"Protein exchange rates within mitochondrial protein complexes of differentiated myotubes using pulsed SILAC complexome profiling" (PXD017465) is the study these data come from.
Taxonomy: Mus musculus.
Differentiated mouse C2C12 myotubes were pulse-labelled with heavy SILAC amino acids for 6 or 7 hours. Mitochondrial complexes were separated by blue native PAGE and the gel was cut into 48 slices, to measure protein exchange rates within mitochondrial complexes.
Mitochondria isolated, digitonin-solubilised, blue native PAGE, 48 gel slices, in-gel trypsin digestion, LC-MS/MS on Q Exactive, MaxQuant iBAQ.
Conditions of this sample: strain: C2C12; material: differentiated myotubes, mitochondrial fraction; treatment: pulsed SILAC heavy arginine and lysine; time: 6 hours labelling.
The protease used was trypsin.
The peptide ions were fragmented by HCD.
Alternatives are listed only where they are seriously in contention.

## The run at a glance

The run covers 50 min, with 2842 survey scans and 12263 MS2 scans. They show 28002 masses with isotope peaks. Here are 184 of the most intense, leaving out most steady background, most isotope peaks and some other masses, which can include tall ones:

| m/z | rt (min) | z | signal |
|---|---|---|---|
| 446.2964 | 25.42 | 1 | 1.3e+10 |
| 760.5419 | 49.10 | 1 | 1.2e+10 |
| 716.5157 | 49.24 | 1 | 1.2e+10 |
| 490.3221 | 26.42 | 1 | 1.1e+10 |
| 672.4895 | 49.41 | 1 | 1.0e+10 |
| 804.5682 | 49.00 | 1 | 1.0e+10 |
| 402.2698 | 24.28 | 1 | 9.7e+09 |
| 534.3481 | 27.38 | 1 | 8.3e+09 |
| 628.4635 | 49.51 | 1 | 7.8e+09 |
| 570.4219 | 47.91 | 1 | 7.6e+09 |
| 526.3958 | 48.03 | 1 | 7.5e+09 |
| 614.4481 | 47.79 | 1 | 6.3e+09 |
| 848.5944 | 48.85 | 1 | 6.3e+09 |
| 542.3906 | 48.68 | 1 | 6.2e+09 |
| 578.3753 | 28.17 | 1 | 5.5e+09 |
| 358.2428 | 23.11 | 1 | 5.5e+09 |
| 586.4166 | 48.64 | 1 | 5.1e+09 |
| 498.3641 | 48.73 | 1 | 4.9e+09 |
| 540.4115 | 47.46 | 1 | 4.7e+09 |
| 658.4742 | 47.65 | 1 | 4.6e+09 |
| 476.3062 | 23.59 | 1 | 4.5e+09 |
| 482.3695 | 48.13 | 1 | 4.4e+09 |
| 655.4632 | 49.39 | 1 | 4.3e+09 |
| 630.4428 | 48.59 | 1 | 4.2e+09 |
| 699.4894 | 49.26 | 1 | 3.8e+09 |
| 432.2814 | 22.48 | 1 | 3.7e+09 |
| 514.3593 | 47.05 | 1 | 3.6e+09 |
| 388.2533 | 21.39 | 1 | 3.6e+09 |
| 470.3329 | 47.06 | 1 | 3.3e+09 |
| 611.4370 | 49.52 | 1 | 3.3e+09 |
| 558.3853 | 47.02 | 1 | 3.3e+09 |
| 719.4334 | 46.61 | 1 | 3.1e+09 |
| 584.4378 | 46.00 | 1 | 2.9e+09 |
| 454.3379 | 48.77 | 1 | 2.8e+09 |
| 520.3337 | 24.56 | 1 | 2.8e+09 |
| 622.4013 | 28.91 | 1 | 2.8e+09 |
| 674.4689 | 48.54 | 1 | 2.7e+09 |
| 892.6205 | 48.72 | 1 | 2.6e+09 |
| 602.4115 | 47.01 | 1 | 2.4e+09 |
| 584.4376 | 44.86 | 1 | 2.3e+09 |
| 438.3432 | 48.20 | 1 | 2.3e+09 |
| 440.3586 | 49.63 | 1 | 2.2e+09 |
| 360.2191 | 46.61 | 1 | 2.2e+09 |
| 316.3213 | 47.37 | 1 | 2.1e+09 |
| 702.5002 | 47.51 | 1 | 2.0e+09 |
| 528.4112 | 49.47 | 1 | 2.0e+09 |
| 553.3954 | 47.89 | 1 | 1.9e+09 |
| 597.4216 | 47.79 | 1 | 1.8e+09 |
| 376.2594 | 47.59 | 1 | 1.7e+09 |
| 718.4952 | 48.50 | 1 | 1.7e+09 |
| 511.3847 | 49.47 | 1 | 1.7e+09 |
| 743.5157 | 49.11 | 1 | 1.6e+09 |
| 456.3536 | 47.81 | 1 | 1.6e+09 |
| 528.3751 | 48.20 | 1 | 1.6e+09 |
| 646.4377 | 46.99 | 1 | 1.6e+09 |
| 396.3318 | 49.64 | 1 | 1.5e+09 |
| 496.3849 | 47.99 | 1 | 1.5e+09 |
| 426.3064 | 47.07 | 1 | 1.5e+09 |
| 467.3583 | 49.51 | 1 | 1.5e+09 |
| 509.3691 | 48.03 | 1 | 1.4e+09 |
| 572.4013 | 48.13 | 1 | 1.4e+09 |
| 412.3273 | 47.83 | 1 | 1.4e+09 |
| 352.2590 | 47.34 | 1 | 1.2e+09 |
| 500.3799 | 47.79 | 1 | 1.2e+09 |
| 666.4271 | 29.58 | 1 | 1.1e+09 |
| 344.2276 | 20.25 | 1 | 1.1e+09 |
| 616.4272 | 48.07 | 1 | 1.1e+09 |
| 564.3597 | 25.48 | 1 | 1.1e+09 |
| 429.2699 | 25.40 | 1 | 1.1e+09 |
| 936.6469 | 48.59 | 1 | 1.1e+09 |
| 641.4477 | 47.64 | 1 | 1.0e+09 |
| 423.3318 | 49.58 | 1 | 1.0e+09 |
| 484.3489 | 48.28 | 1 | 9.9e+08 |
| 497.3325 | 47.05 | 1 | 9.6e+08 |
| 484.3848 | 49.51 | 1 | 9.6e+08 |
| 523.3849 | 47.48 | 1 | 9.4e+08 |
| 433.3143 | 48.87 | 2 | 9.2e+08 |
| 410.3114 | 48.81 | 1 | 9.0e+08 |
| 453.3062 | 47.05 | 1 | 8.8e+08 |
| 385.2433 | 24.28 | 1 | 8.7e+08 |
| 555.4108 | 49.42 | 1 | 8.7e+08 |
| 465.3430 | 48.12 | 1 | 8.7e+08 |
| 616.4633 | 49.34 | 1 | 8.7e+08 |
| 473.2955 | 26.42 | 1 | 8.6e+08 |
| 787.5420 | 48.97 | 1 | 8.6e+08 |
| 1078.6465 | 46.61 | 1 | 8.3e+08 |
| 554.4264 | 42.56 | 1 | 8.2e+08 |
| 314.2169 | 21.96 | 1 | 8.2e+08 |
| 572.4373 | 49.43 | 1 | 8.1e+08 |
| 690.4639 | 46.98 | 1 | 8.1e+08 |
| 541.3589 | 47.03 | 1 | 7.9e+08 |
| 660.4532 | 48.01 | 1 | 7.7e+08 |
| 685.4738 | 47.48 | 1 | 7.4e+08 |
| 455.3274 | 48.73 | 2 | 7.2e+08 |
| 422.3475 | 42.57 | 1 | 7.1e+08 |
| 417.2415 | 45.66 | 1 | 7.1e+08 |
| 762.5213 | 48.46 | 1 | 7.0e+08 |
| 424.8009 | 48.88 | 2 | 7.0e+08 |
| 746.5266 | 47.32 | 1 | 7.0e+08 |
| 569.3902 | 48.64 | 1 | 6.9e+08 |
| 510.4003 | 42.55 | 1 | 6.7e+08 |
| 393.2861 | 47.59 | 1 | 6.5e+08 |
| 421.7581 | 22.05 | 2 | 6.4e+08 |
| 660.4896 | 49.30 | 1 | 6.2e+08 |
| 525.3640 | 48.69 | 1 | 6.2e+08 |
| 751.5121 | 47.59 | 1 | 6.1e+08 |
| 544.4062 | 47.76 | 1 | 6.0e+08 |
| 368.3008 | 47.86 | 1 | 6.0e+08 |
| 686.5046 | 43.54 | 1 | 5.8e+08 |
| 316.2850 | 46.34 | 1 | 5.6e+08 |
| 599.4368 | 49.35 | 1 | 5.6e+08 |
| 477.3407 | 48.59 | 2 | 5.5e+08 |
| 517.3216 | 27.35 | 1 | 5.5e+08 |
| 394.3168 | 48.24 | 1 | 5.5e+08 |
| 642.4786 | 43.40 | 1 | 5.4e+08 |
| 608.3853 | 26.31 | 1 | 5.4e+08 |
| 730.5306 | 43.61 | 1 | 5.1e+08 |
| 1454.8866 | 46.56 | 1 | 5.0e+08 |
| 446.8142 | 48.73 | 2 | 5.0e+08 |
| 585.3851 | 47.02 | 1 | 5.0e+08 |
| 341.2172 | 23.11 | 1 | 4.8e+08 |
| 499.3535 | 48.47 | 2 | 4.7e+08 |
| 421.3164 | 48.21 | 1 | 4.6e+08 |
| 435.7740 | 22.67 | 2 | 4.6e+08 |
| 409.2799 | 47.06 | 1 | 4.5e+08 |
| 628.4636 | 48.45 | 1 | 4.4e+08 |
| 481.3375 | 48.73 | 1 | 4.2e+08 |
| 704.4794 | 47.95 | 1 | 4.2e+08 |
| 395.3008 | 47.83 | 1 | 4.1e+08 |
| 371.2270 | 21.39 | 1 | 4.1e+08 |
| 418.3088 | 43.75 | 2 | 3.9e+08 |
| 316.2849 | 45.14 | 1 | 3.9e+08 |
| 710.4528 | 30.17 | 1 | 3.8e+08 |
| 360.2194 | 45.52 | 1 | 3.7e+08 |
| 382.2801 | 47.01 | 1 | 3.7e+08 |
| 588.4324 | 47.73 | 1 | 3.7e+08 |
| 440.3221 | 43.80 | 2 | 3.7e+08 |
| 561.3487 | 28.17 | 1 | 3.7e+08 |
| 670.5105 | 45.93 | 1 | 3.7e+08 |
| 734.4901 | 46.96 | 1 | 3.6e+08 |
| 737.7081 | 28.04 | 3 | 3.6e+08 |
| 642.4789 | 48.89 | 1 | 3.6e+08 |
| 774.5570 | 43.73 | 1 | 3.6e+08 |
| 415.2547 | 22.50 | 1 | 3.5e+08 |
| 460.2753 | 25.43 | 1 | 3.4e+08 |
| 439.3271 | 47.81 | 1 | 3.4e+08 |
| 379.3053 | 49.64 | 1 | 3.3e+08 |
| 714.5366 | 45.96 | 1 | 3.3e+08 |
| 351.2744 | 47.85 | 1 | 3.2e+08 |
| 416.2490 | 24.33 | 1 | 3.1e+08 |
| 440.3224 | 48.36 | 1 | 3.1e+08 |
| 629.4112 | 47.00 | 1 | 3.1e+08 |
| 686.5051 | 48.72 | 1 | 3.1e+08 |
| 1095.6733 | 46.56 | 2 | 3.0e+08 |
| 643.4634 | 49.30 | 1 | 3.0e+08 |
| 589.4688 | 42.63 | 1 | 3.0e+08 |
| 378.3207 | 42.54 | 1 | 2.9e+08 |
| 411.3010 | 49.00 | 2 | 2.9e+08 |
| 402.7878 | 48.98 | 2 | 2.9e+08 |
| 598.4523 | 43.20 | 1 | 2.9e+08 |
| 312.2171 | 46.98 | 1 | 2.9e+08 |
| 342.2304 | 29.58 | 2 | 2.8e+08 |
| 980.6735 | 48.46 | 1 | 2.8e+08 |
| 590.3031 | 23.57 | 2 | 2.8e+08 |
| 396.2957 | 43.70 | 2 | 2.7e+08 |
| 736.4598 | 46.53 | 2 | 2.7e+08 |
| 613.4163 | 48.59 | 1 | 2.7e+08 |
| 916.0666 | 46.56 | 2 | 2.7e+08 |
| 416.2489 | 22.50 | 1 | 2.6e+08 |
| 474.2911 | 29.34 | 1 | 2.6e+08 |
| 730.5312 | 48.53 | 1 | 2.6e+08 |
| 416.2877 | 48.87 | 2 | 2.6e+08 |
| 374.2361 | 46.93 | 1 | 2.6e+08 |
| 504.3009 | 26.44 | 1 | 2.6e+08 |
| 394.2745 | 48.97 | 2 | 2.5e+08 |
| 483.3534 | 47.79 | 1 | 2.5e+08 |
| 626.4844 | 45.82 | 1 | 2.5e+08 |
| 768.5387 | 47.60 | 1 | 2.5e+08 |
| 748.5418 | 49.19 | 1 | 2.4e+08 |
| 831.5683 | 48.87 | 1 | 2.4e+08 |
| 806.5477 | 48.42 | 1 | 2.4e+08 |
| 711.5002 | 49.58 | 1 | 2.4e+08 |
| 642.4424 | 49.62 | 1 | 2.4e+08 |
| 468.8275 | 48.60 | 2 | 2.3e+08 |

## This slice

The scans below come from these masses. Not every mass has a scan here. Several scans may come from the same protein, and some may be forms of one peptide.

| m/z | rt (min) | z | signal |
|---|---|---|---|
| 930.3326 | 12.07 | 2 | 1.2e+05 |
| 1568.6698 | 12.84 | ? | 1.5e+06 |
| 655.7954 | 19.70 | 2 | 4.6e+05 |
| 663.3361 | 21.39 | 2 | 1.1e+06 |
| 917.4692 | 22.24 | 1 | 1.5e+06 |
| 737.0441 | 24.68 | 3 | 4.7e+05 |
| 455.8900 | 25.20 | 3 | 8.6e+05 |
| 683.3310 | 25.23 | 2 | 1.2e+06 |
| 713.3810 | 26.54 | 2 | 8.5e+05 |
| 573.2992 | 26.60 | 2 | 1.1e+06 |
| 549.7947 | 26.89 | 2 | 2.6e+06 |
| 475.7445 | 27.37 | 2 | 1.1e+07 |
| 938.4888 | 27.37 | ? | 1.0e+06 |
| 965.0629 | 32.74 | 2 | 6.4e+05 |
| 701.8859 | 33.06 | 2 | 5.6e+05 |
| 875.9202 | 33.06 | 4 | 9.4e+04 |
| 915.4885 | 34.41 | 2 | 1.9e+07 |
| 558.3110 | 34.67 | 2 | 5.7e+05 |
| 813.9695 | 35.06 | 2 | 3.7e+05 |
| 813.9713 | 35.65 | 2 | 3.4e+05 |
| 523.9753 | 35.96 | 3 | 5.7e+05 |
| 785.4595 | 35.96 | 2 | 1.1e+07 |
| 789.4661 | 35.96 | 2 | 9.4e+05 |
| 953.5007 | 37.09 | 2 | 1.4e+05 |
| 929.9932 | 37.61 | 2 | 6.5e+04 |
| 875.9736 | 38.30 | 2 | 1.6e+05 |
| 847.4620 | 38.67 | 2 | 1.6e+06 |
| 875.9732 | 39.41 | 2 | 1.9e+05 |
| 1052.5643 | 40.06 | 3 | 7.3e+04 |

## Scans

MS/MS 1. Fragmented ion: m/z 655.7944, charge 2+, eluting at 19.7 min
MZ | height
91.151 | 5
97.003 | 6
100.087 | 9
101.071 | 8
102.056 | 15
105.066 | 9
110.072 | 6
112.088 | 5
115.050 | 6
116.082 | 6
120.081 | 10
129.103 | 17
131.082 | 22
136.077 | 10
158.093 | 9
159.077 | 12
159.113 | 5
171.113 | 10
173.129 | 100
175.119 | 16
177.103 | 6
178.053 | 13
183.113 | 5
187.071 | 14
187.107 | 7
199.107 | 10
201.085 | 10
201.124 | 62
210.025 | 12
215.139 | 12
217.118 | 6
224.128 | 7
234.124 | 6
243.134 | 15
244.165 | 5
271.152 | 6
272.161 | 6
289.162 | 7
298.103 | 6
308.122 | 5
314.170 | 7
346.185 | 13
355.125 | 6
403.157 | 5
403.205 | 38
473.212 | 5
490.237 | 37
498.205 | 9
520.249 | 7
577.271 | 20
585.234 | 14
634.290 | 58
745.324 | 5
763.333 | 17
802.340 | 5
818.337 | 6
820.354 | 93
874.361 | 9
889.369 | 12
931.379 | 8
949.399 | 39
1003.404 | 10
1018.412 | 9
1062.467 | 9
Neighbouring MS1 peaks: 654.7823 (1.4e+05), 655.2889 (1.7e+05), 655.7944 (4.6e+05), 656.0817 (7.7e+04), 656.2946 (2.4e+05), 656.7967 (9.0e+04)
Leading candidate: no reliable match

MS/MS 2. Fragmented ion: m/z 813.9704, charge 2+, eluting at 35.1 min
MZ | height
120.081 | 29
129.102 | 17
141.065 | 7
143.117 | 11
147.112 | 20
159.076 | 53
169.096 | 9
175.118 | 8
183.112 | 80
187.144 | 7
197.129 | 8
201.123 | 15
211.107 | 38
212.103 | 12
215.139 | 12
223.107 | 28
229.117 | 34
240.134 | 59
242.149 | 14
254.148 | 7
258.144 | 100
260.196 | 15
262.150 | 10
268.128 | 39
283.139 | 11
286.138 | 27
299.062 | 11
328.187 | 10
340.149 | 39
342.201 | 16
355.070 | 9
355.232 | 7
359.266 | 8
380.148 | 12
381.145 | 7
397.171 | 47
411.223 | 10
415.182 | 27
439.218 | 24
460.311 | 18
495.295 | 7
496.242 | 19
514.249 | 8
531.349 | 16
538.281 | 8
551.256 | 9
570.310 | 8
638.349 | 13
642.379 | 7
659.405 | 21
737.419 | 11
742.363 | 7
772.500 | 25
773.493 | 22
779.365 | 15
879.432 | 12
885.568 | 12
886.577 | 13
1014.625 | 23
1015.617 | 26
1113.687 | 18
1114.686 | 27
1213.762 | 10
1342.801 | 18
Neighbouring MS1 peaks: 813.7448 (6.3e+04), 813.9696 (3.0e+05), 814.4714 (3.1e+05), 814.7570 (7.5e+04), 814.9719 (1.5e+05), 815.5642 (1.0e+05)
Leading candidate: EVE[+57.0215]VVEIIQATVIK
Confidence: 40%
Competing matches: E[+57.0215]VEVVEIIQATVIK [30%]
From: Major vault protein (Mvp, Q9EQK5), if the peptide is right
Peak annotations (top candidate):
ion	m/z
y1-H2O	129.102
y1	147.112
a2	201.123
b2-H2O	211.107
b2	229.117
y2	260.196
VVE internal	328.187
VEI internal	342.201
IIQ internal	355.232
y3	359.266
b3-H2O	397.171
b3	415.182
y4	460.311
b4-H2O	496.242
b4	514.249
y5	531.349
y6-NH3	642.379
y6	659.405
b6	742.363
y7	772.500
y8	885.568
y8+i	886.577
y9	1014.625
y10	1113.687

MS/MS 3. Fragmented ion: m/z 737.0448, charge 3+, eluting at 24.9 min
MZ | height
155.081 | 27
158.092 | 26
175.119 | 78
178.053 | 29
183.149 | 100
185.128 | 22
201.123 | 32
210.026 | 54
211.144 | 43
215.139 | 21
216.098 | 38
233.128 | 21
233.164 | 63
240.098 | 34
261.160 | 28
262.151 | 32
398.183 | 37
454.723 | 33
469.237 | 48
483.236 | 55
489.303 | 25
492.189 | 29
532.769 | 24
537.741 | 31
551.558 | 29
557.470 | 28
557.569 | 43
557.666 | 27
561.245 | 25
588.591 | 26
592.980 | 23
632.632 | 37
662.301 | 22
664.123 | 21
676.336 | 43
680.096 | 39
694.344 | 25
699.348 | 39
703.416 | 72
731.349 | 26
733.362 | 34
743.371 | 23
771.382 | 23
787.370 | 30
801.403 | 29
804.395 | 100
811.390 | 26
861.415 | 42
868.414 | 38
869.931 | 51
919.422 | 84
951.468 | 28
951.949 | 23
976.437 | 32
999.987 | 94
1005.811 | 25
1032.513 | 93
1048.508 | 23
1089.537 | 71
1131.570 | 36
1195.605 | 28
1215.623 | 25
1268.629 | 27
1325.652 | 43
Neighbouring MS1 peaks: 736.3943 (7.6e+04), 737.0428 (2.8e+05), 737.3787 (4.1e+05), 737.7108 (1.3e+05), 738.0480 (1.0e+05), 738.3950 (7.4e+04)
Leading candidate: IPPYHYIH[+57.0215]VLDQNSNVSR
Confidence: 70%
From: Major vault protein (Mvp, Q9EQK5), if the peptide is right
Peak annotations:
ion	m/z
y1-NH3	158.092
y1	175.119
a2	183.149
b2	211.144
y2	262.151
PYH internal	398.183
PYHY internal	561.245
y6	676.336
y17^3	699.348
b6	771.382
y7-NH3	787.370
y13^2	801.403
y7	804.395
y14-NH3^2	861.415
PYHYIH[+57.0215] internal	868.414
y14^2	869.931
y8	919.422
y15^2	951.468
y16^2	999.987
y9	1032.513
y17^2	1048.508
y10	1131.570
y11	1325.652

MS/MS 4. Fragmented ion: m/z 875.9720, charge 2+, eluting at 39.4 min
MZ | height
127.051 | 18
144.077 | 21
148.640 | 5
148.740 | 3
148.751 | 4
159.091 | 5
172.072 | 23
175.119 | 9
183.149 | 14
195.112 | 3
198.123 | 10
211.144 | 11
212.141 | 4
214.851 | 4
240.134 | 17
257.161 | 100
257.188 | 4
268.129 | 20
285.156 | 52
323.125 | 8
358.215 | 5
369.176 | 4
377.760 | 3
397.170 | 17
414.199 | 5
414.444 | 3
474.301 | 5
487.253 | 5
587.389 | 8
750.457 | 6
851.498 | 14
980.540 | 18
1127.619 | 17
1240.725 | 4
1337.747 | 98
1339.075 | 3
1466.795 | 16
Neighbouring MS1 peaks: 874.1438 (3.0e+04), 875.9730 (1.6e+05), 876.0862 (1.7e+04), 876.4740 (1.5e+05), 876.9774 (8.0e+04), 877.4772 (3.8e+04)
Leading candidate: [+57.0215]-NLEPLFETYLSVLR
Confidence: 75%
Peak annotations:
ion	m/z
a1	144.077
b1	172.072
y1	175.119
PL-CO internal	183.149
PL internal	211.144
a2	257.161
b2-NH3	268.129
b2	285.156
PLF internal	358.215
b3-NH3	397.170
b3	414.199
y4	474.301
EPLF internal	487.253
y5	587.389
y6	750.457
y7	851.498
y8	980.540
y9	1127.619
y11	1337.747
y12	1466.795

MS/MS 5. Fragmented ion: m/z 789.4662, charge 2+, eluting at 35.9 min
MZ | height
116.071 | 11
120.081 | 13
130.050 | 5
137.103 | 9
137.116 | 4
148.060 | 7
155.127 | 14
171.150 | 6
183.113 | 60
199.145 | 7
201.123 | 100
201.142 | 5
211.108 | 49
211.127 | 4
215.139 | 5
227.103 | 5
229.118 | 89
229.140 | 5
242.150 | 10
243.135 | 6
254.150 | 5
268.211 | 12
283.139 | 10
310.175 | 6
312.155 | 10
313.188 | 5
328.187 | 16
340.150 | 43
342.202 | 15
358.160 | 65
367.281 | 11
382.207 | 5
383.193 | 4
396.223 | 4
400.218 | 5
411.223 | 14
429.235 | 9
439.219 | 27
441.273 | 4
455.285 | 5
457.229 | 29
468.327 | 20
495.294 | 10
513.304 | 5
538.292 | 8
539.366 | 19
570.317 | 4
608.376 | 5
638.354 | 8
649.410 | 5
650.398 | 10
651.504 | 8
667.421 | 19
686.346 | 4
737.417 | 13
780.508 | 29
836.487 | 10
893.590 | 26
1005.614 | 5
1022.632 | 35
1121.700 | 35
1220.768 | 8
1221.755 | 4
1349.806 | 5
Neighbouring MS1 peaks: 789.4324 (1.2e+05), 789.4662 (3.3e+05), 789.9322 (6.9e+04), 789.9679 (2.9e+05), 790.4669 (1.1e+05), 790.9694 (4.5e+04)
Leading candidate: EVEVVEIIQATVIK[+8.0142]
Confidence: 99%
From: Major vault protein (Mvp, Q9EQK5)
Peak annotations:
ion	m/z
y1-H2O	137.116
y1	155.127
VV-CO internal	171.150
VV internal	199.145
a2	201.123
b2-H2O	211.108
EI-CO internal	215.139
b2	229.118
IQ internal	242.150
EI internal	243.135
y2	268.211
VEV-H2O internal	310.175
IQA internal	313.188
VEV internal	328.187
b3-H2O	340.150
VEI internal	342.202
b3	358.160
y3	367.281
QATV internal	400.218
a4	429.235
b4-H2O	439.219
VVEI internal	441.273
VEII internal	455.285
b4	457.229
y4	468.327
b5-H2O	538.292
y5	539.366
y6-H2O	649.410
y6-NH3	650.398
y6	667.421
y7	780.508
y8	893.590
y9-NH3	1005.614
y9	1022.632
y10	1121.700
y11	1220.768
y12	1349.806

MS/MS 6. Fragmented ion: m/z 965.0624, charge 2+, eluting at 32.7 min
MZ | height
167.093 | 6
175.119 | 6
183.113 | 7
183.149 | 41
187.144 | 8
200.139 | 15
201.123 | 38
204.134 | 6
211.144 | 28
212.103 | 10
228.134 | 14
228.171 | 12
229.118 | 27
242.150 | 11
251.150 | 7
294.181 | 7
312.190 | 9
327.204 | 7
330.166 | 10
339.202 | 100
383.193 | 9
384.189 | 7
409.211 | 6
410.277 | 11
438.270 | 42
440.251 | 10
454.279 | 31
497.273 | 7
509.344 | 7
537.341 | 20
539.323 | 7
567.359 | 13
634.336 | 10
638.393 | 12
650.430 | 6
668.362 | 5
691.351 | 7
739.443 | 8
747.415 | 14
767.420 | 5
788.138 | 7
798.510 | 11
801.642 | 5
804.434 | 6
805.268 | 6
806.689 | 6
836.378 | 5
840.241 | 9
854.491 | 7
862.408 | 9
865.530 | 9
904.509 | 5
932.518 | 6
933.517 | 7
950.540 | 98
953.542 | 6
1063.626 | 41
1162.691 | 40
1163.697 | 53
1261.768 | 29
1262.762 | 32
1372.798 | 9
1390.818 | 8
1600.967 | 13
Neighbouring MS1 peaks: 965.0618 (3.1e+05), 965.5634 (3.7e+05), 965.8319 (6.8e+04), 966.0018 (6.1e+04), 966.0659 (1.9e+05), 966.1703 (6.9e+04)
Leading candidate: DITPLQVVLPNTALH[+57.0215]LK
Confidence: 50%
Competing matches: DITPLQVVLPNTALHLK[+57.0215] [20%]
From: Major vault protein (Mvp, Q9EQK5), if the peptide is right
Peak annotations (top candidate):
ion	m/z
a2	201.123
b2	229.118
ITP-H2O internal	294.181
ITP internal	312.190
QVV internal	327.204
b3	330.166
PLQ internal	339.202
PNTA internal	384.189
b4-H2O	409.211
PLQV internal	438.270
TPLQ internal	440.251
y3	454.279
PNTAL internal	497.273
PLQVV internal	537.341
y4	567.359
y5	638.393
b6	668.362
PNTALH[+57.0215] internal	691.351
y6	739.443
b7	767.420
y8-H2O	932.518
y8-NH3	933.517
y8	950.540
y9	1063.626
y10	1162.691
y10+i	1163.697
y11	1261.768
y11+i	1262.762
y12-NH3	1372.798

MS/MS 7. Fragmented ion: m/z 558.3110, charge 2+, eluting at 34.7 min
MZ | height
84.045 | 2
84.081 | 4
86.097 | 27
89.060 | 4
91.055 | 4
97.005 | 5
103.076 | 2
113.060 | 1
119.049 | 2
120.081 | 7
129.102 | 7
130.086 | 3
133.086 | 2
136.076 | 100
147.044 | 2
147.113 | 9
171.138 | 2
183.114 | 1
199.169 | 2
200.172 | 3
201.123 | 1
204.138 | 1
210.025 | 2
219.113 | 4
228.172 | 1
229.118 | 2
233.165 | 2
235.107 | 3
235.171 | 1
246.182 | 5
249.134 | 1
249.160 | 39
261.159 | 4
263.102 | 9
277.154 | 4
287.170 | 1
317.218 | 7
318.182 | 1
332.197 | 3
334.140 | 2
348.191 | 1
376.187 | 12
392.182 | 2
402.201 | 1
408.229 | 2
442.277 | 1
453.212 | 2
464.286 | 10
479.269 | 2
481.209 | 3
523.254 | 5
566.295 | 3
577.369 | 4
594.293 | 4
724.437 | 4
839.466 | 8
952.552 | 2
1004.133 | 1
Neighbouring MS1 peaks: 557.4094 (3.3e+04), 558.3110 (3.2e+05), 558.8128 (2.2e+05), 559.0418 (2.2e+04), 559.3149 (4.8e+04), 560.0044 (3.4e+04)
Leading candidate: YLDFIFAVK
Confidence: 99%
From: Lysosome-associated membrane glycoprotein 2 (Lamp2, P17047)
Peak annotations:
ion	m/z
immonium K-NH3	84.081
immonium L/I	86.097
immonium F	120.081
y1-H2O	129.102
y1-NH3	130.086
immonium Y	136.076
y1	147.113
LD-CO internal	201.123
FA internal	219.113
y2-H2O	228.172
LD internal	229.118
FI-CO internal	233.165
DF-CO internal	235.107
y2	246.182
a2	249.160
FI internal	261.159
DF internal	263.102
b2	277.154
y3	317.218
FAV internal	318.182
IFA internal	332.197
LDF internal	376.187
b3	392.182
FIF internal	408.229
y4	464.286
DFIF internal	523.254
y5	577.369
y6	724.437
y7	839.466
y8	952.552

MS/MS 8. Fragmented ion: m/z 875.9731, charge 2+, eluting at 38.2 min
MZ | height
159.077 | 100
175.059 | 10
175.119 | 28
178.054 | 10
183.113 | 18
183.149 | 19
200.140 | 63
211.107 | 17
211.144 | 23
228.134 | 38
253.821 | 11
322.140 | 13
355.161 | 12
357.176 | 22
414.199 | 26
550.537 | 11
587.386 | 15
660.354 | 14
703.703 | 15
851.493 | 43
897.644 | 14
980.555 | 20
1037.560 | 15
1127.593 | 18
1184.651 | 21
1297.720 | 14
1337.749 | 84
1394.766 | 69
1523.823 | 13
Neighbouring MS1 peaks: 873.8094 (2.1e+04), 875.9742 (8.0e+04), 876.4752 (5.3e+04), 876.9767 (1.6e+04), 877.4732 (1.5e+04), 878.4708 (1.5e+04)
Leading candidate: NLEPLFE[+57.0215]TYLSVLR
Confidence: 50%
Competing matches: NLE[+57.0215]PLFETYLSVLR [15%]
Peak annotations (top candidate):
ion	m/z
y1	175.119
PL-CO internal	183.149
a2	200.140
b2-NH3	211.107
PL internal	211.144
b2	228.134
b3	357.176
y5	587.386
y7	851.493
y8	1037.560
y10	1297.720
y11	1394.766

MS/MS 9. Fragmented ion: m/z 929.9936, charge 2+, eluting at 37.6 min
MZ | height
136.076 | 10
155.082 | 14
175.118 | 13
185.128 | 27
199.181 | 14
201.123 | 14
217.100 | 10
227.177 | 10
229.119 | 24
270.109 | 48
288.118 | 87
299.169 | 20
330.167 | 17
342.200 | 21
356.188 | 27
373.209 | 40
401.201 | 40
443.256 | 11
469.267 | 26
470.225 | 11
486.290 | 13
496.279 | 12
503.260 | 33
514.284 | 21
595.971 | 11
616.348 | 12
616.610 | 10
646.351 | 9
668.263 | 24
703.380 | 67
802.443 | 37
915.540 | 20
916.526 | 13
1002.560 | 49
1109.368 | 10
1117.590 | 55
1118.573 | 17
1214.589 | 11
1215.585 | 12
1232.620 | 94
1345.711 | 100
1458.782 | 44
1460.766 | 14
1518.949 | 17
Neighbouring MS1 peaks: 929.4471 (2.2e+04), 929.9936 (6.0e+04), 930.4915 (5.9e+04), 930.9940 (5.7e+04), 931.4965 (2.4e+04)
Leading candidate: ATDLLLDDSLVSLFGNR[+10.0083]
Confidence: 99%
From: Peroxiredoxin-5, mitochondrial (Prdx5, P99029)
Peak annotations:
ion	m/z
b2-H2O	155.082
y1	185.128
LL-CO internal	199.181
SL internal	201.123
LL internal	227.177
DL internal	229.119
b3-H2O	270.109
b3	288.118
y2	299.169
TDL internal	330.167
DLL internal	342.200
y3	356.188
a4	373.209
b4	401.201
a5	486.290
b5-H2O	496.279
y4	503.260
b5	514.284
y5	616.348
y6	703.380
y7	802.443
y8	915.540
y9	1002.560
y10	1117.590
y11-H2O	1214.589
y11-NH3	1215.585
y11	1232.620
y12	1345.711
y13	1458.782

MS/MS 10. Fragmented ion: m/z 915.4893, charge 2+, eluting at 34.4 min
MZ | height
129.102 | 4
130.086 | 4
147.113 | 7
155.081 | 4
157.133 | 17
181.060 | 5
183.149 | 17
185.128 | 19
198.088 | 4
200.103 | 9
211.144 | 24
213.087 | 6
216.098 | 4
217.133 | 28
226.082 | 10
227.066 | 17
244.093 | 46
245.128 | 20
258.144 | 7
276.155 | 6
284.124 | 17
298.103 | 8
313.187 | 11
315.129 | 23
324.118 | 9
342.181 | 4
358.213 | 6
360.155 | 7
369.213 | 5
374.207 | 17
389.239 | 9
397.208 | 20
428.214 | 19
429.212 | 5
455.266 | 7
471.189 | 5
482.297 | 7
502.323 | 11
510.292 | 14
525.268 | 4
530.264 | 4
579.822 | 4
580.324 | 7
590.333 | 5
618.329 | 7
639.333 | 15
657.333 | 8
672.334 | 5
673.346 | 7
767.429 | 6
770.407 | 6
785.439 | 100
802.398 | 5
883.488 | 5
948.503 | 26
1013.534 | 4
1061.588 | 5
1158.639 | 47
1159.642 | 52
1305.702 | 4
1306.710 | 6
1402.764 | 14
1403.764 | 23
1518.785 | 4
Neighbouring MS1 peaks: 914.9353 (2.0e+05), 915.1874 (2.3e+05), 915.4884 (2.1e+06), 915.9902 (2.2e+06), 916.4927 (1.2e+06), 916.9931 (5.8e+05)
Leading candidate: LAQDPFPLYPGELLEK
Confidence: 99%
From: Major vault protein (Mvp, Q9EQK5)
Peak annotations:
ion	m/z
y1-H2O	129.102
y1-NH3	130.086
y1	147.113
a2	157.133
b2	185.128
y2-H2O	258.144
y2	276.155
PGE internal	284.124
b3	313.187
AQD internal	315.129
PFP internal	342.181
FPL internal	358.213
DPF internal	360.155
PLY internal	374.207
y3	389.239
PGEL internal	397.208
b4	428.214
PFPL internal	455.266
y4	502.323
PGELL internal	510.292
b5	525.268
y10^2	579.822
PFPLY internal	618.329
PGELLE internal	639.333
b6	672.334
y7-H2O	767.429
y7	785.439
y8	948.503
y9	1061.588
y10	1158.639
y10+i	1159.642
y11	1305.702
y11+i	1306.710
y12	1402.764

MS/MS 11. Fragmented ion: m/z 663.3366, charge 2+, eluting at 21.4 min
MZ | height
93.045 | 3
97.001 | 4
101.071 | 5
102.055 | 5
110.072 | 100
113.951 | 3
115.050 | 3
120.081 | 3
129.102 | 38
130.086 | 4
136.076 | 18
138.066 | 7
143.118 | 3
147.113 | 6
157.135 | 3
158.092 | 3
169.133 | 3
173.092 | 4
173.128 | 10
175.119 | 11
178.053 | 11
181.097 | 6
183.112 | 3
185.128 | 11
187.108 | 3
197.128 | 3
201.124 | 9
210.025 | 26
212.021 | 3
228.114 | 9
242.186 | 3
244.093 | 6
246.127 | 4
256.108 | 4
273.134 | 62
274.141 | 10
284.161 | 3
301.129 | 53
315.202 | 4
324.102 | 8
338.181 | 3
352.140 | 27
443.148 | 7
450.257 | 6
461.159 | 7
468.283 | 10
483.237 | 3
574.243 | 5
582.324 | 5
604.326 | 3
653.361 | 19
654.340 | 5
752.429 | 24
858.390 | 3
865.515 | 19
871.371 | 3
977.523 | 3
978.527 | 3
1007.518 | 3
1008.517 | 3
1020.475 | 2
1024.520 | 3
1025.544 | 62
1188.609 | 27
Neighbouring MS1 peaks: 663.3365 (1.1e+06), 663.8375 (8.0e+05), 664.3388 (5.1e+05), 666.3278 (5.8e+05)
Leading candidate: HYC[+57.0215]IVANPVSR[+10.0083]
Confidence: 99%
From: Major vault protein (Mvp, Q9EQK5)
Peak annotations:
ion	m/z
immonium H	110.072
immonium Y	136.076
PV-CO internal	169.133
y1	185.128
VS internal	187.108
PV internal	197.128
a2	273.134
PVS internal	284.161
b2	301.129
YC[+57.0215] internal	324.102
b3-H2O	443.148
b3	461.159
y4	468.283
b4	574.243
y5	582.324
y6	653.361
y7	752.429
b7	858.390
y8	865.515
y9-NH3	1008.517
y9	1025.544
y10	1188.609

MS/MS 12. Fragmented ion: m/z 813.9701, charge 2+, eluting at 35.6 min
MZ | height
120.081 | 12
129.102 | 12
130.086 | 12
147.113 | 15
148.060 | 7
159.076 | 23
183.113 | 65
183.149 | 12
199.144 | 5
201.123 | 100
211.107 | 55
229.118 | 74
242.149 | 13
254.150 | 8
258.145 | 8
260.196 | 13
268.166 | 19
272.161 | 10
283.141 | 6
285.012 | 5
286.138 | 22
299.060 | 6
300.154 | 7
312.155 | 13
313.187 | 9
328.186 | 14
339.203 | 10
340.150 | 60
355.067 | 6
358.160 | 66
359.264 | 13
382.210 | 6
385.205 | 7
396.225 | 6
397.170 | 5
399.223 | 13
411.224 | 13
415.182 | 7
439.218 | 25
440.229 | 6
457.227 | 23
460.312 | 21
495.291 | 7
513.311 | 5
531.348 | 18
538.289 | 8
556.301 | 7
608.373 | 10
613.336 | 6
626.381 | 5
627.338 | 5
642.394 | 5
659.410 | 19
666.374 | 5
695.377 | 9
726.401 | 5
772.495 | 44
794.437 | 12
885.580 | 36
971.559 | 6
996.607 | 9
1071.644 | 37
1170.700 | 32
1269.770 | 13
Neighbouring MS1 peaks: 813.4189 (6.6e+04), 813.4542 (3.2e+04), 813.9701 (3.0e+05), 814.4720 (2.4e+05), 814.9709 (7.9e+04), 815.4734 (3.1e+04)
Compared with scan 5, the neutral mass is about 49.01 Da heavier. Recurring here: scan 5's b2, b3 and b4. Moved by the same mass: that scan's y9 to 1071.644, y10 to 1170.700, y11 to 1269.770.
Leading candidate: EVEVVE[+57.0215]IIQATVIK
Confidence: 90%
From: Major vault protein (Mvp, Q9EQK5)
Peak annotations:
ion	m/z
y1-H2O	129.102
y1-NH3	130.086
y1	147.113
VV internal	199.144
a2	201.123
b2-H2O	211.107
b2	229.118
IQ internal	242.149
ATV-H2O internal	254.150
VE[+57.0215]-CO internal	258.145
y2	260.196
ATV internal	272.161
VE[+57.0215] internal	286.138
E[+57.0215]I internal	300.154
IQA internal	313.187
VEV internal	328.186
b3-H2O	340.150
b3	358.160
y3	359.264
VVE[+57.0215] internal	385.205
VE[+57.0215]I internal	399.223
b4-H2O	439.218
b4	457.227
y4	460.312
y5	531.348
b5-H2O	538.289
b5	556.301
y11-H2O^2	626.381
y6-NH3	642.394
y6	659.410
y7	772.495
y8	885.580
y9	1071.644
y10	1170.700
y11	1269.770

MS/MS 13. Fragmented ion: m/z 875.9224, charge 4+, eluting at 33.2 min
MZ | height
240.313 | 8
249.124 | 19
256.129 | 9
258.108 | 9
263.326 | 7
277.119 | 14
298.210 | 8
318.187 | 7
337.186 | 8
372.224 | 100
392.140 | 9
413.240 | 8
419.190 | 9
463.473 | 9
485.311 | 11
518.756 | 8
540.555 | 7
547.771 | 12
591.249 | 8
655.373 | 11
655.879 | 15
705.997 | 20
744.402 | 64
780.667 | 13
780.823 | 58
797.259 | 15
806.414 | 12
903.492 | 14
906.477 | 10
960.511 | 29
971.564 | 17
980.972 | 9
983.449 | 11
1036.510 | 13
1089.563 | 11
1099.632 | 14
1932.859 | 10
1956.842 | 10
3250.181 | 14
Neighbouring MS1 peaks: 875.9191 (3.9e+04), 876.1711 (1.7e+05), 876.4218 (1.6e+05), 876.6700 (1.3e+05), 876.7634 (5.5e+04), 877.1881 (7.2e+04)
Leading candidate: ALLDFEDKN[+0.9840]GDKVM[+15.9949]AGDEWLFEGPGTYIPQK
Confidence: 80%
Competing matches: ALLDFEDKNGDKVM[+15.9949]AGDEWLFEGPGTYIPQK at M+1 [10%]
From: Major vault protein (Mvp, Q9EQK5)
Peak annotations (top candidate):
ion	m/z
PGT internal	256.129
b3	298.210
y3	372.224
b4	413.240
PGTY internal	419.190
y4	485.311
y8	903.492
y9	960.511
b18^2	983.449
y10	1089.563

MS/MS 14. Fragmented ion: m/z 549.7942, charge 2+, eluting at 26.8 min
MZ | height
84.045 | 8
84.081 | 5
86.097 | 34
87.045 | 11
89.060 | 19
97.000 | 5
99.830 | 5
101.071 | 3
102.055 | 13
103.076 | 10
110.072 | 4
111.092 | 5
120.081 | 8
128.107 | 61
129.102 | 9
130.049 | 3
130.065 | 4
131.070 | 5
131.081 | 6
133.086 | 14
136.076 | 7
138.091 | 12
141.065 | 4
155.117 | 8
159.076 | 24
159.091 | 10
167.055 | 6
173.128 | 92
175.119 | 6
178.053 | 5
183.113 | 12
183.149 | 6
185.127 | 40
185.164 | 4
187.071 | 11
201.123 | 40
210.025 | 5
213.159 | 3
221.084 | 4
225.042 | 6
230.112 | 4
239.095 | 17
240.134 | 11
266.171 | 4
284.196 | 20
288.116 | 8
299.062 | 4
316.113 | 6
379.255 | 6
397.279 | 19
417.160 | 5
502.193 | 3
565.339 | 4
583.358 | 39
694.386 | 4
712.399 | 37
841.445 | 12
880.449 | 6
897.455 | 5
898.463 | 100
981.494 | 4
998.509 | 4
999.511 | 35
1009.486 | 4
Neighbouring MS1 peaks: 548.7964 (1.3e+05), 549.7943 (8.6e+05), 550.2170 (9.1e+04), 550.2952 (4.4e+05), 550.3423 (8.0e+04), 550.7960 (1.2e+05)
Leading candidate: VTGEEWLVR[+10.0083]
Confidence: 99%
From: Major vault protein (Mvp, Q9EQK5)
Peak annotations:
ion	m/z
immonium E-H2O	84.045
immonium L/I	86.097
immonium E	102.055
TG-CO internal	131.081
TG-H2O internal	141.065
TG internal	159.076
immonium W	159.091
a2	173.128
b2-H2O	183.113
y1	185.127
LV-CO internal	185.164
GE internal	187.071
b2	201.123
LV internal	213.159
b3-H2O	240.134
y2	284.196
TGE internal	288.116
GEE internal	316.113
y3	397.279
TGEE internal	417.160
GEEW internal	502.193
y4	583.358
y5-H2O	694.386
y5	712.399
y6	841.445
y7-H2O	880.449
y7	898.463
y8-H2O	981.494
y8	999.511

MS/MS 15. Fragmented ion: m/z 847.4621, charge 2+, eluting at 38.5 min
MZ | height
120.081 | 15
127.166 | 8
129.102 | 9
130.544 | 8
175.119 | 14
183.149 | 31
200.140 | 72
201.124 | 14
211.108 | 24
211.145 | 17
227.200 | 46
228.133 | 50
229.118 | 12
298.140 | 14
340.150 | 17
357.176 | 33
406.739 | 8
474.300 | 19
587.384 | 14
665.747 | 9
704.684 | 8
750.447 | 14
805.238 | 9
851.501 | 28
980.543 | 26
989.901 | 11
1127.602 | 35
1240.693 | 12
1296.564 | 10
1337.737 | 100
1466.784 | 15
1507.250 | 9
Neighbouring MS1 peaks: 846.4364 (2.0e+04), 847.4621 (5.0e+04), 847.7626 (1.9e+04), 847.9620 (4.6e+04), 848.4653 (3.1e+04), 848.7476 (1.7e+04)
Leading candidate: NLEPLFETYLSVLR
Confidence: 99%
Peak annotations:
ion	m/z
immonium F	120.081
y1	175.119
PL-CO internal	183.149
a2	200.140
LS internal	201.124
b2-NH3	211.108
PL internal	211.145
b2	228.133
b3-NH3	340.150
b3	357.176
y4	474.300
y5	587.384
y6	750.447
y7	851.501
y8	980.543
y9	1127.602
y10	1240.693
y11	1337.737
y12	1466.784

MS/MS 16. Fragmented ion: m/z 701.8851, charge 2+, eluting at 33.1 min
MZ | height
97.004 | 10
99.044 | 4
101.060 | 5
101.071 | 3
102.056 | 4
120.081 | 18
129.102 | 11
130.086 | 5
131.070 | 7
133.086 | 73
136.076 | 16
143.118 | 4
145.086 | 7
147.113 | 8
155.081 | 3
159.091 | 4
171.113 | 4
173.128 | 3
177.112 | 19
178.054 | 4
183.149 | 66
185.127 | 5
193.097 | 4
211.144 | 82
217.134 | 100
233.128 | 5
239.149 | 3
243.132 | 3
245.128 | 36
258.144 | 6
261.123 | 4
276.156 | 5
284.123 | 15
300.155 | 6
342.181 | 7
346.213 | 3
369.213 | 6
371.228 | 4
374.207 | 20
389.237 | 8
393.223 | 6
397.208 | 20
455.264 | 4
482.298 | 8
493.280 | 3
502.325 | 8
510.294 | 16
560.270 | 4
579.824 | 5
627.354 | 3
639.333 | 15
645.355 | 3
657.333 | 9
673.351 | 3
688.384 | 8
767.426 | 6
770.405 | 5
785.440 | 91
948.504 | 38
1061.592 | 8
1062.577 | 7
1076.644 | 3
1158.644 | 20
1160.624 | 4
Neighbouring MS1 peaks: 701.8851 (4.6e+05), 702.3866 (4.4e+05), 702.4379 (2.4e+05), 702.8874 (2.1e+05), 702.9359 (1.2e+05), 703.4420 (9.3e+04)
Relative to scan 10, the neutral mass is about 427.21 Da lighter. Shared peaks include that scan's y2, y3, y4, y7, y8, y9, y10 and y10^2. Moved by the same mass: that scan's b6 to 245.128 (b2 here).
Leading candidate: PFPLYPGELLEK
Confidence: 99%
From: Major vault protein (Mvp, Q9EQK5)
Peak annotations:
ion	m/z
immonium E	102.056
immonium F	120.081
y1-H2O	129.102
y1-NH3	130.086
immonium Y	136.076
y1	147.113
PG internal	155.081
PL-CO internal	183.149
PL internal	211.144
a2	217.134
YP-CO internal	233.128
EL internal	243.132
b2	245.128
y2-H2O	258.144
YP internal	261.123
y2	276.156
PGE internal	284.123
GEL internal	300.155
b3	342.181
y3-H2O	371.228
PLY internal	374.207
y3	389.237
y7^2	393.223
PGEL internal	397.208
b4	455.264
y4	502.325
PGELL internal	510.294
y10^2	579.824
PGELLE internal	639.333
y6	688.384
y7-H2O	767.426
y7	785.440
y8	948.504
y9	1061.592
y10	1158.644

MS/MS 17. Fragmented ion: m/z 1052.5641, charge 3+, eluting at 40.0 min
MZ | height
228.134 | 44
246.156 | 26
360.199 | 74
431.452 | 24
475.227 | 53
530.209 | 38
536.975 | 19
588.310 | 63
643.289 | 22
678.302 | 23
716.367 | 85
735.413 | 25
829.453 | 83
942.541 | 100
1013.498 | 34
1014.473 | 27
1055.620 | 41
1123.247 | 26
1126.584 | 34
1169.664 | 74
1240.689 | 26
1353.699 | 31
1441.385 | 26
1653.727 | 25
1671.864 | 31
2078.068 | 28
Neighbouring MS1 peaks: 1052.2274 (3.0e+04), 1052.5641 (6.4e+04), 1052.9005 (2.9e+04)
Leading candidate: FPIIDDLKNQIIASTTSNANAVLQIDNAR
Confidence: 90%
Peak annotations:
ion	m/z
y2	246.156
y3	360.199
y4	475.227
y5	588.310
y6	716.367
y7	829.453

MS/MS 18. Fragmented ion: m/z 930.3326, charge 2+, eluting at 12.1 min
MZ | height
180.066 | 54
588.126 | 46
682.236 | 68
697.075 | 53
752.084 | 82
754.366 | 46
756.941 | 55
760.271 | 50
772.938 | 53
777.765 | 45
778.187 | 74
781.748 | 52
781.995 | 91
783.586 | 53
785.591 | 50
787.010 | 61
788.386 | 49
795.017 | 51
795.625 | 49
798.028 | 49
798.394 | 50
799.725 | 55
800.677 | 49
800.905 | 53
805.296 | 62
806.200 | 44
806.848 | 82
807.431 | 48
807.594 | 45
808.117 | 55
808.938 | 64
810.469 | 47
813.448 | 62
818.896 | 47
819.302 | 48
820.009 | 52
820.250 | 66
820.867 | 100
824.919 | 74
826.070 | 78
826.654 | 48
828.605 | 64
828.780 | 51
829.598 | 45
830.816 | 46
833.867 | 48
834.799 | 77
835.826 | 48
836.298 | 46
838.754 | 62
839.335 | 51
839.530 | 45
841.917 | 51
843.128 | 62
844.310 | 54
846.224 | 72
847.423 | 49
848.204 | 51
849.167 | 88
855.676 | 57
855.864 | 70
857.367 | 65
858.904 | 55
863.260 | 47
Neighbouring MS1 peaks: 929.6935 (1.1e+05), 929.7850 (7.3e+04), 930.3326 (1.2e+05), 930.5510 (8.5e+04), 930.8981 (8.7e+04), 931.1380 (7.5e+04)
Leading candidate: EDDC[+57.0215]ENGEDETHC[+57.0215]NK[+8.0142]
Confidence: 35%
From: Prolow-density lipoprotein receptor-related protein 1 (Lrp1, Q91ZX7), if the peptide is right
Peak annotations:
ion	m/z
b7	820.250

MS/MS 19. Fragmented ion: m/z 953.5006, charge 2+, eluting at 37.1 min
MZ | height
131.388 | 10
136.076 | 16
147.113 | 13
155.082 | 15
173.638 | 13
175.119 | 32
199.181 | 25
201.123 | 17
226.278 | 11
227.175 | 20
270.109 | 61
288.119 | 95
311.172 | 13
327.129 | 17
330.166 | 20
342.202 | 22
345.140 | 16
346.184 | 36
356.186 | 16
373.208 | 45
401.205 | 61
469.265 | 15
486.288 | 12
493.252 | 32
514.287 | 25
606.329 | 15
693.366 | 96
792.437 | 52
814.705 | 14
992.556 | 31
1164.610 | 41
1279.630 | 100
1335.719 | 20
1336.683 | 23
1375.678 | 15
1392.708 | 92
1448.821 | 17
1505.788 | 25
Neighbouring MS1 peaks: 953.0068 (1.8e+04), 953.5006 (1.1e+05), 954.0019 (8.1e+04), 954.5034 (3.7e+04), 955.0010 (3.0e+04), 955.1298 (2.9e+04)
Relative to scan 9, this peptide measures about 47.01 Da heavier. Recurring here: that scan's b3, b4 and b5. Shifted by that mass: that scan's y2 to 346.184 (y3 here), y10 to 1164.610, y11 to 1279.630, y12 to 1392.708, y13 to 1505.788.
Leading candidate: ATDLLLDD[+57.0215]SLVSLFGNR
Confidence: 75%
From: Peroxiredoxin-5, mitochondrial (Prdx5, P99029), if the peptide is right
Peak annotations:
ion	m/z
b2-H2O	155.082
y1	175.119
LL-CO internal	199.181
SL internal	201.123
LL internal	227.175
b3-H2O	270.109
b3	288.119
TDL internal	330.166
DLL internal	342.202
y3	346.184
a4	373.208
b4	401.205
a5	486.288
y4	493.252
b5	514.287
y5	606.329
y6	693.366
y7	792.437
y9	992.556
y10	1164.610
y11	1279.630
y12-NH3	1375.678
y12	1392.708
y13	1505.788

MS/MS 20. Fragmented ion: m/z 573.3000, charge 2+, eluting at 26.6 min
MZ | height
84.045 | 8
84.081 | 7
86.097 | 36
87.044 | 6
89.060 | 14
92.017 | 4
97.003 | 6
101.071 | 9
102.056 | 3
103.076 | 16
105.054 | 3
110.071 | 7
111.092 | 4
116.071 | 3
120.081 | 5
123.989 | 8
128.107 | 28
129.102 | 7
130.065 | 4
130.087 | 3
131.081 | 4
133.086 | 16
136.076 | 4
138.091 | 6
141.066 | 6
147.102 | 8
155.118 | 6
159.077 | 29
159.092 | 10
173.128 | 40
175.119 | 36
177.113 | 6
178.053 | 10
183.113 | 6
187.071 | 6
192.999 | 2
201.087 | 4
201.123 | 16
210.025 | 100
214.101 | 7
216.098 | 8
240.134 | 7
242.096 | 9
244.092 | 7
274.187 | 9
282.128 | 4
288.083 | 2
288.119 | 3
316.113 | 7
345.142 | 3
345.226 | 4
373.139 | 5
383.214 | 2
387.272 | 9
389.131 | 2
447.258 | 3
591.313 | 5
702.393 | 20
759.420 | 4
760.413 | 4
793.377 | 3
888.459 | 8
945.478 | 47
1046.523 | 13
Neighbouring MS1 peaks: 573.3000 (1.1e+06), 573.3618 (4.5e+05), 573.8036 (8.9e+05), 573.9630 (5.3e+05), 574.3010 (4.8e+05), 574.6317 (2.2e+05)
Relative to scan 14, the neutral mass is about 47.01 Da heavier. Recurring here: scan 14's b2. Shifted by that mass: that scan's y6 to 888.459, y7 to 945.478, y8 to 1046.523.
Leading candidate: VTGE[+57.0215]EWLVR
Confidence: 65%
Competing matches: VTGEE[+57.0215]WLVR [5%]
From: Major vault protein (Mvp, Q9EQK5), if the peptide is right
Peak annotations (top candidate):
ion	m/z
immonium E-H2O	84.045
immonium L/I	86.097
immonium E	102.056
immonium W	159.092
a2	173.128
y1	175.119
b2-H2O	183.113
b2	201.123
b3-H2O	240.134
y2	274.187
TGE[+57.0215] internal	345.142
y3	387.272
y5	702.393
y6	888.459
y7	945.478
y8	1046.523

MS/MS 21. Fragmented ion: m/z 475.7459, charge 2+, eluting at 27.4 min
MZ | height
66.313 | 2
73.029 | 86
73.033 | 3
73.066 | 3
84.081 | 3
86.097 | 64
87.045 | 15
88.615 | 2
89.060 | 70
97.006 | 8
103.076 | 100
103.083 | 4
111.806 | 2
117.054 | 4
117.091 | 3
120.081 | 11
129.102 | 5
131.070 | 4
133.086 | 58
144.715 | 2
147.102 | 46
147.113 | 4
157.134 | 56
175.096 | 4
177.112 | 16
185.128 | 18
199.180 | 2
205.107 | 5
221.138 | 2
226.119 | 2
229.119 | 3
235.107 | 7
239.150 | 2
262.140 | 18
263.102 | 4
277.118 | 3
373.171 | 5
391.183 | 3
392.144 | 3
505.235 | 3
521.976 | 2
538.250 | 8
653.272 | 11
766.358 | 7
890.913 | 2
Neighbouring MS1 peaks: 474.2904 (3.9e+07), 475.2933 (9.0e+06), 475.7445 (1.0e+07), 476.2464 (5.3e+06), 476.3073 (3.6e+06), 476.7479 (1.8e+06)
Leading candidate: ALLDFEDK
Confidence: 99%
From: Major vault protein (Mvp, Q9EQK5)
Peak annotations:
ion	m/z
immonium K-NH3	84.081
immonium L/I	86.097
immonium F	120.081
y1-H2O	129.102
y1	147.113
a2	157.134
b2	185.128
y2	262.140
y3-H2O	373.171
y3	391.183
DFE internal	392.144
y4	538.250
y5	653.272
y6	766.358

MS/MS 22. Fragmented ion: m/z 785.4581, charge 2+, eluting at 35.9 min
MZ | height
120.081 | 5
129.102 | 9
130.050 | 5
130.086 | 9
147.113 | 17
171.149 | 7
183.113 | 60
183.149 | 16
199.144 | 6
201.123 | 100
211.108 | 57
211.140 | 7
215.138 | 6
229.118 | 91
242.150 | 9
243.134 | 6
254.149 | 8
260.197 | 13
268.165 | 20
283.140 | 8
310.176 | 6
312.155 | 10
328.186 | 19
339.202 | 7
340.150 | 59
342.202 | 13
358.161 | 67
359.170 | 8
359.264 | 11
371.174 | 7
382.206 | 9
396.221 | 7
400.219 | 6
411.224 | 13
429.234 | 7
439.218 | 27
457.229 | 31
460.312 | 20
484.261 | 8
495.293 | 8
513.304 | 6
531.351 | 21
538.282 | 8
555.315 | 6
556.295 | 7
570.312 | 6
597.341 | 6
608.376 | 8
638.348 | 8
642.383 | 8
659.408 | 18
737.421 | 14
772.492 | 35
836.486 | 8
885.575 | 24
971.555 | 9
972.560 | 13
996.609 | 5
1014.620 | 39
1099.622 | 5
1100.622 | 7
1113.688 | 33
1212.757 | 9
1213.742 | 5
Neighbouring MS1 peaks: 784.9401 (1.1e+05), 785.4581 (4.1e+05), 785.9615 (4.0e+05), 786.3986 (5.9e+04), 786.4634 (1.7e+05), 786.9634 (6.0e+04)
Relative to scan 12, the neutral mass is about 57.02 Da lighter. The peaks in common include scan 12's y1, y2, y3, y4, y5, y6, y7 and y8. Shifted by that mass: that scan's y9 to 1014.620, y10 to 1113.688, y11 to 1212.757.
Leading candidate: EVEVVEIIQATVIK
Confidence: 99%
From: Major vault protein (Mvp, Q9EQK5)
Peak annotations:
ion	m/z
y1-H2O	129.102
y1-NH3	130.086
y1	147.113
VV-CO internal	171.149
VV internal	199.144
a2	201.123
b2-H2O	211.108
EI-CO internal	215.138
b2	229.118
IQ internal	242.150
EI internal	243.134
y2	260.197
VEV-H2O internal	310.176
VEV internal	328.186
b3-H2O	340.150
VEI internal	342.202
b3	358.161
y3	359.264
QATV internal	400.219
a4	429.234
b4-H2O	439.218
b4	457.229
y4	460.312
y5	531.351
b5-H2O	538.282
b5	556.295
y6-NH3	642.383
y6	659.408
y7	772.492
y8	885.575
y9-H2O	996.609
y9	1014.620
y10	1113.688
y11	1212.757

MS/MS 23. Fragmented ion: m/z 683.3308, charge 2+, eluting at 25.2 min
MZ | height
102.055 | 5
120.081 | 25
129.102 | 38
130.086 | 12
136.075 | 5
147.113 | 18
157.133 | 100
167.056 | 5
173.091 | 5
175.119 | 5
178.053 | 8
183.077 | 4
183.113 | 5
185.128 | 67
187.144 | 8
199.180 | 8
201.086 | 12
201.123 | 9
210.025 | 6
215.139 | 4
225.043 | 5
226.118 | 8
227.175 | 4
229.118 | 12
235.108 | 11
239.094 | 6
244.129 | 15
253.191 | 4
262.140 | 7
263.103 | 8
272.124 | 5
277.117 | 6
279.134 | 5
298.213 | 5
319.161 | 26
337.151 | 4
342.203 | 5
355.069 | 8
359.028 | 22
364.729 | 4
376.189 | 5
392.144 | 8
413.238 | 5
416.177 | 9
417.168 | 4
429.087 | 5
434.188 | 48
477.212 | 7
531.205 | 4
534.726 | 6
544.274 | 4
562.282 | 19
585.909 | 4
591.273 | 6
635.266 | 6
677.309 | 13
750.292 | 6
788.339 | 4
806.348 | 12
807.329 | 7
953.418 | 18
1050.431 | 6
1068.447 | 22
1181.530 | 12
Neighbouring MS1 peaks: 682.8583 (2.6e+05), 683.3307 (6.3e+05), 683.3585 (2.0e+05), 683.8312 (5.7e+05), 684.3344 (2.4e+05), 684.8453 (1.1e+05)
Against scan 21, this peptide measures about 415.17 Da heavier. The peaks in common include scan 21's b2, y1 and y2. Shifted by that mass: scan 21's y3 to 806.348 (y7 here), y4 to 953.418 (y8 here), y5 to 1068.447 (y9 here), y6 to 1181.530 (y10 here).
Leading candidate: ALLDFEDKN[+0.9840]GDK
Confidence: 99%
From: Major vault protein (Mvp, Q9EQK5)
Peak annotations:
ion	m/z
immonium E	102.055
immonium F	120.081
y1-H2O	129.102
y1-NH3	130.086
y1	147.113
a2	157.133
b2	185.128
LL-CO internal	199.180
LD-CO internal	201.123
LL internal	227.175
LD internal	229.118
DF-CO internal	235.108
y2-H2O	244.129
y2	262.140
DF internal	263.103
FE internal	277.117
b3	298.213
y3	319.161
LLD internal	342.203
LDF internal	376.189
DFE internal	392.144
b4	413.238
y4-H2O	416.177
y4	434.188
y8^2	477.212
y9^2	534.726
y5-H2O	544.274
y5	562.282
y10^2	591.273
y6	677.309
y7-H2O	788.339
y7	806.348
y8	953.418
y9-H2O	1050.431
y9	1068.447
y10	1181.530

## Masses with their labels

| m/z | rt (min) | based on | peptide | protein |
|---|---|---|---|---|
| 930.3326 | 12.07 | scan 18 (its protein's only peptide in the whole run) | EDDC[+57.0215]ENGEDETHC[+57.0215]NK[+8.0142] (only a guess) | Lrp1, if the peptide is right (rests on one peptide) |
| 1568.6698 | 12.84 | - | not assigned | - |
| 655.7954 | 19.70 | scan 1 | not assigned | - |
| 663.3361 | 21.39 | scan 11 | HYC[+57.0215]IVANPVSR[+10.0083] | Mvp |
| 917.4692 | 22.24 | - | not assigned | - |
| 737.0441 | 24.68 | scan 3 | IPPYHYIH[+57.0215]VLDQNSNVSR (uncertain) | Mvp, if the peptide is right |
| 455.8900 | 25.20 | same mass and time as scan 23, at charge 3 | ALLDFEDKN[+0.9840]GDK | Mvp |
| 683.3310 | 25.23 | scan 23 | ALLDFEDKN[+0.9840]GDK | Mvp |
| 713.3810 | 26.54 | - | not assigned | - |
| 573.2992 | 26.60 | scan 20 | VTGE[+57.0215]EWLVR (uncertain) | Mvp, if the peptide is right |
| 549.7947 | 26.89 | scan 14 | VTGEEWLVR[+10.0083] | Mvp |
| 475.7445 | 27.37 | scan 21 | ALLDFEDK | Mvp |
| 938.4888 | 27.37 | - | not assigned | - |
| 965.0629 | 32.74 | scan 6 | DITPLQVVLPNTALH[+57.0215]LK (uncertain) | Mvp, if the peptide is right |
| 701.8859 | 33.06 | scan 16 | PFPLYPGELLEK | Mvp |
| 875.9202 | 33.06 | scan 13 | ALLDFEDKN[+0.9840]GDKVM[+15.9949]AGDEWLFEGPGTYIPQK (uncertain) | Mvp |
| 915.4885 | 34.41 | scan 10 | LAQDPFPLYPGELLEK | Mvp |
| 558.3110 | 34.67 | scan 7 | YLDFIFAVK | Lamp2 |
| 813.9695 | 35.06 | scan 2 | EVE[+57.0215]VVEIIQATVIK (only a guess) | Mvp, if the peptide is right |
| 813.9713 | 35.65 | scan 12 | EVEVVE[+57.0215]IIQATVIK | Mvp |
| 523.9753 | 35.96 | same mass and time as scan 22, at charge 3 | EVEVVEIIQATVIK | Mvp |
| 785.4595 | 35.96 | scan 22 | EVEVVEIIQATVIK | Mvp |
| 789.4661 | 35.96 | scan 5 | EVEVVEIIQATVIK[+8.0142] | Mvp |
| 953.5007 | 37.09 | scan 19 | ATDLLLDD[+57.0215]SLVSLFGNR (uncertain) | Prdx5, if the peptide is right |
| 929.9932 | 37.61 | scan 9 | ATDLLLDDSLVSLFGNR[+10.0083] | Prdx5 |
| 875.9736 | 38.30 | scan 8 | NLEPLFE[+57.0215]TYLSVLR (uncertain) | - |
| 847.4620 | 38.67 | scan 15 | NLEPLFETYLSVLR | - |
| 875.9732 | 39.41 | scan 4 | [+57.0215]-NLEPLFETYLSVLR (uncertain) | - |
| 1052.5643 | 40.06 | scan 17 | FPIIDDLKNQIIASTTSNANAVLQIDNAR | - |

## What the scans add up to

- Scans 5, 10, 11, 12, 13, 14, 16, 21, 22 and 23: 8 peptides of Major vault protein (Mvp, Q9EQK5). These scans cover residues 57-67, 92-107, 125-169 and 191-199 of its 861 residues. Scans 2, 3, 6 and 20 may belong here too.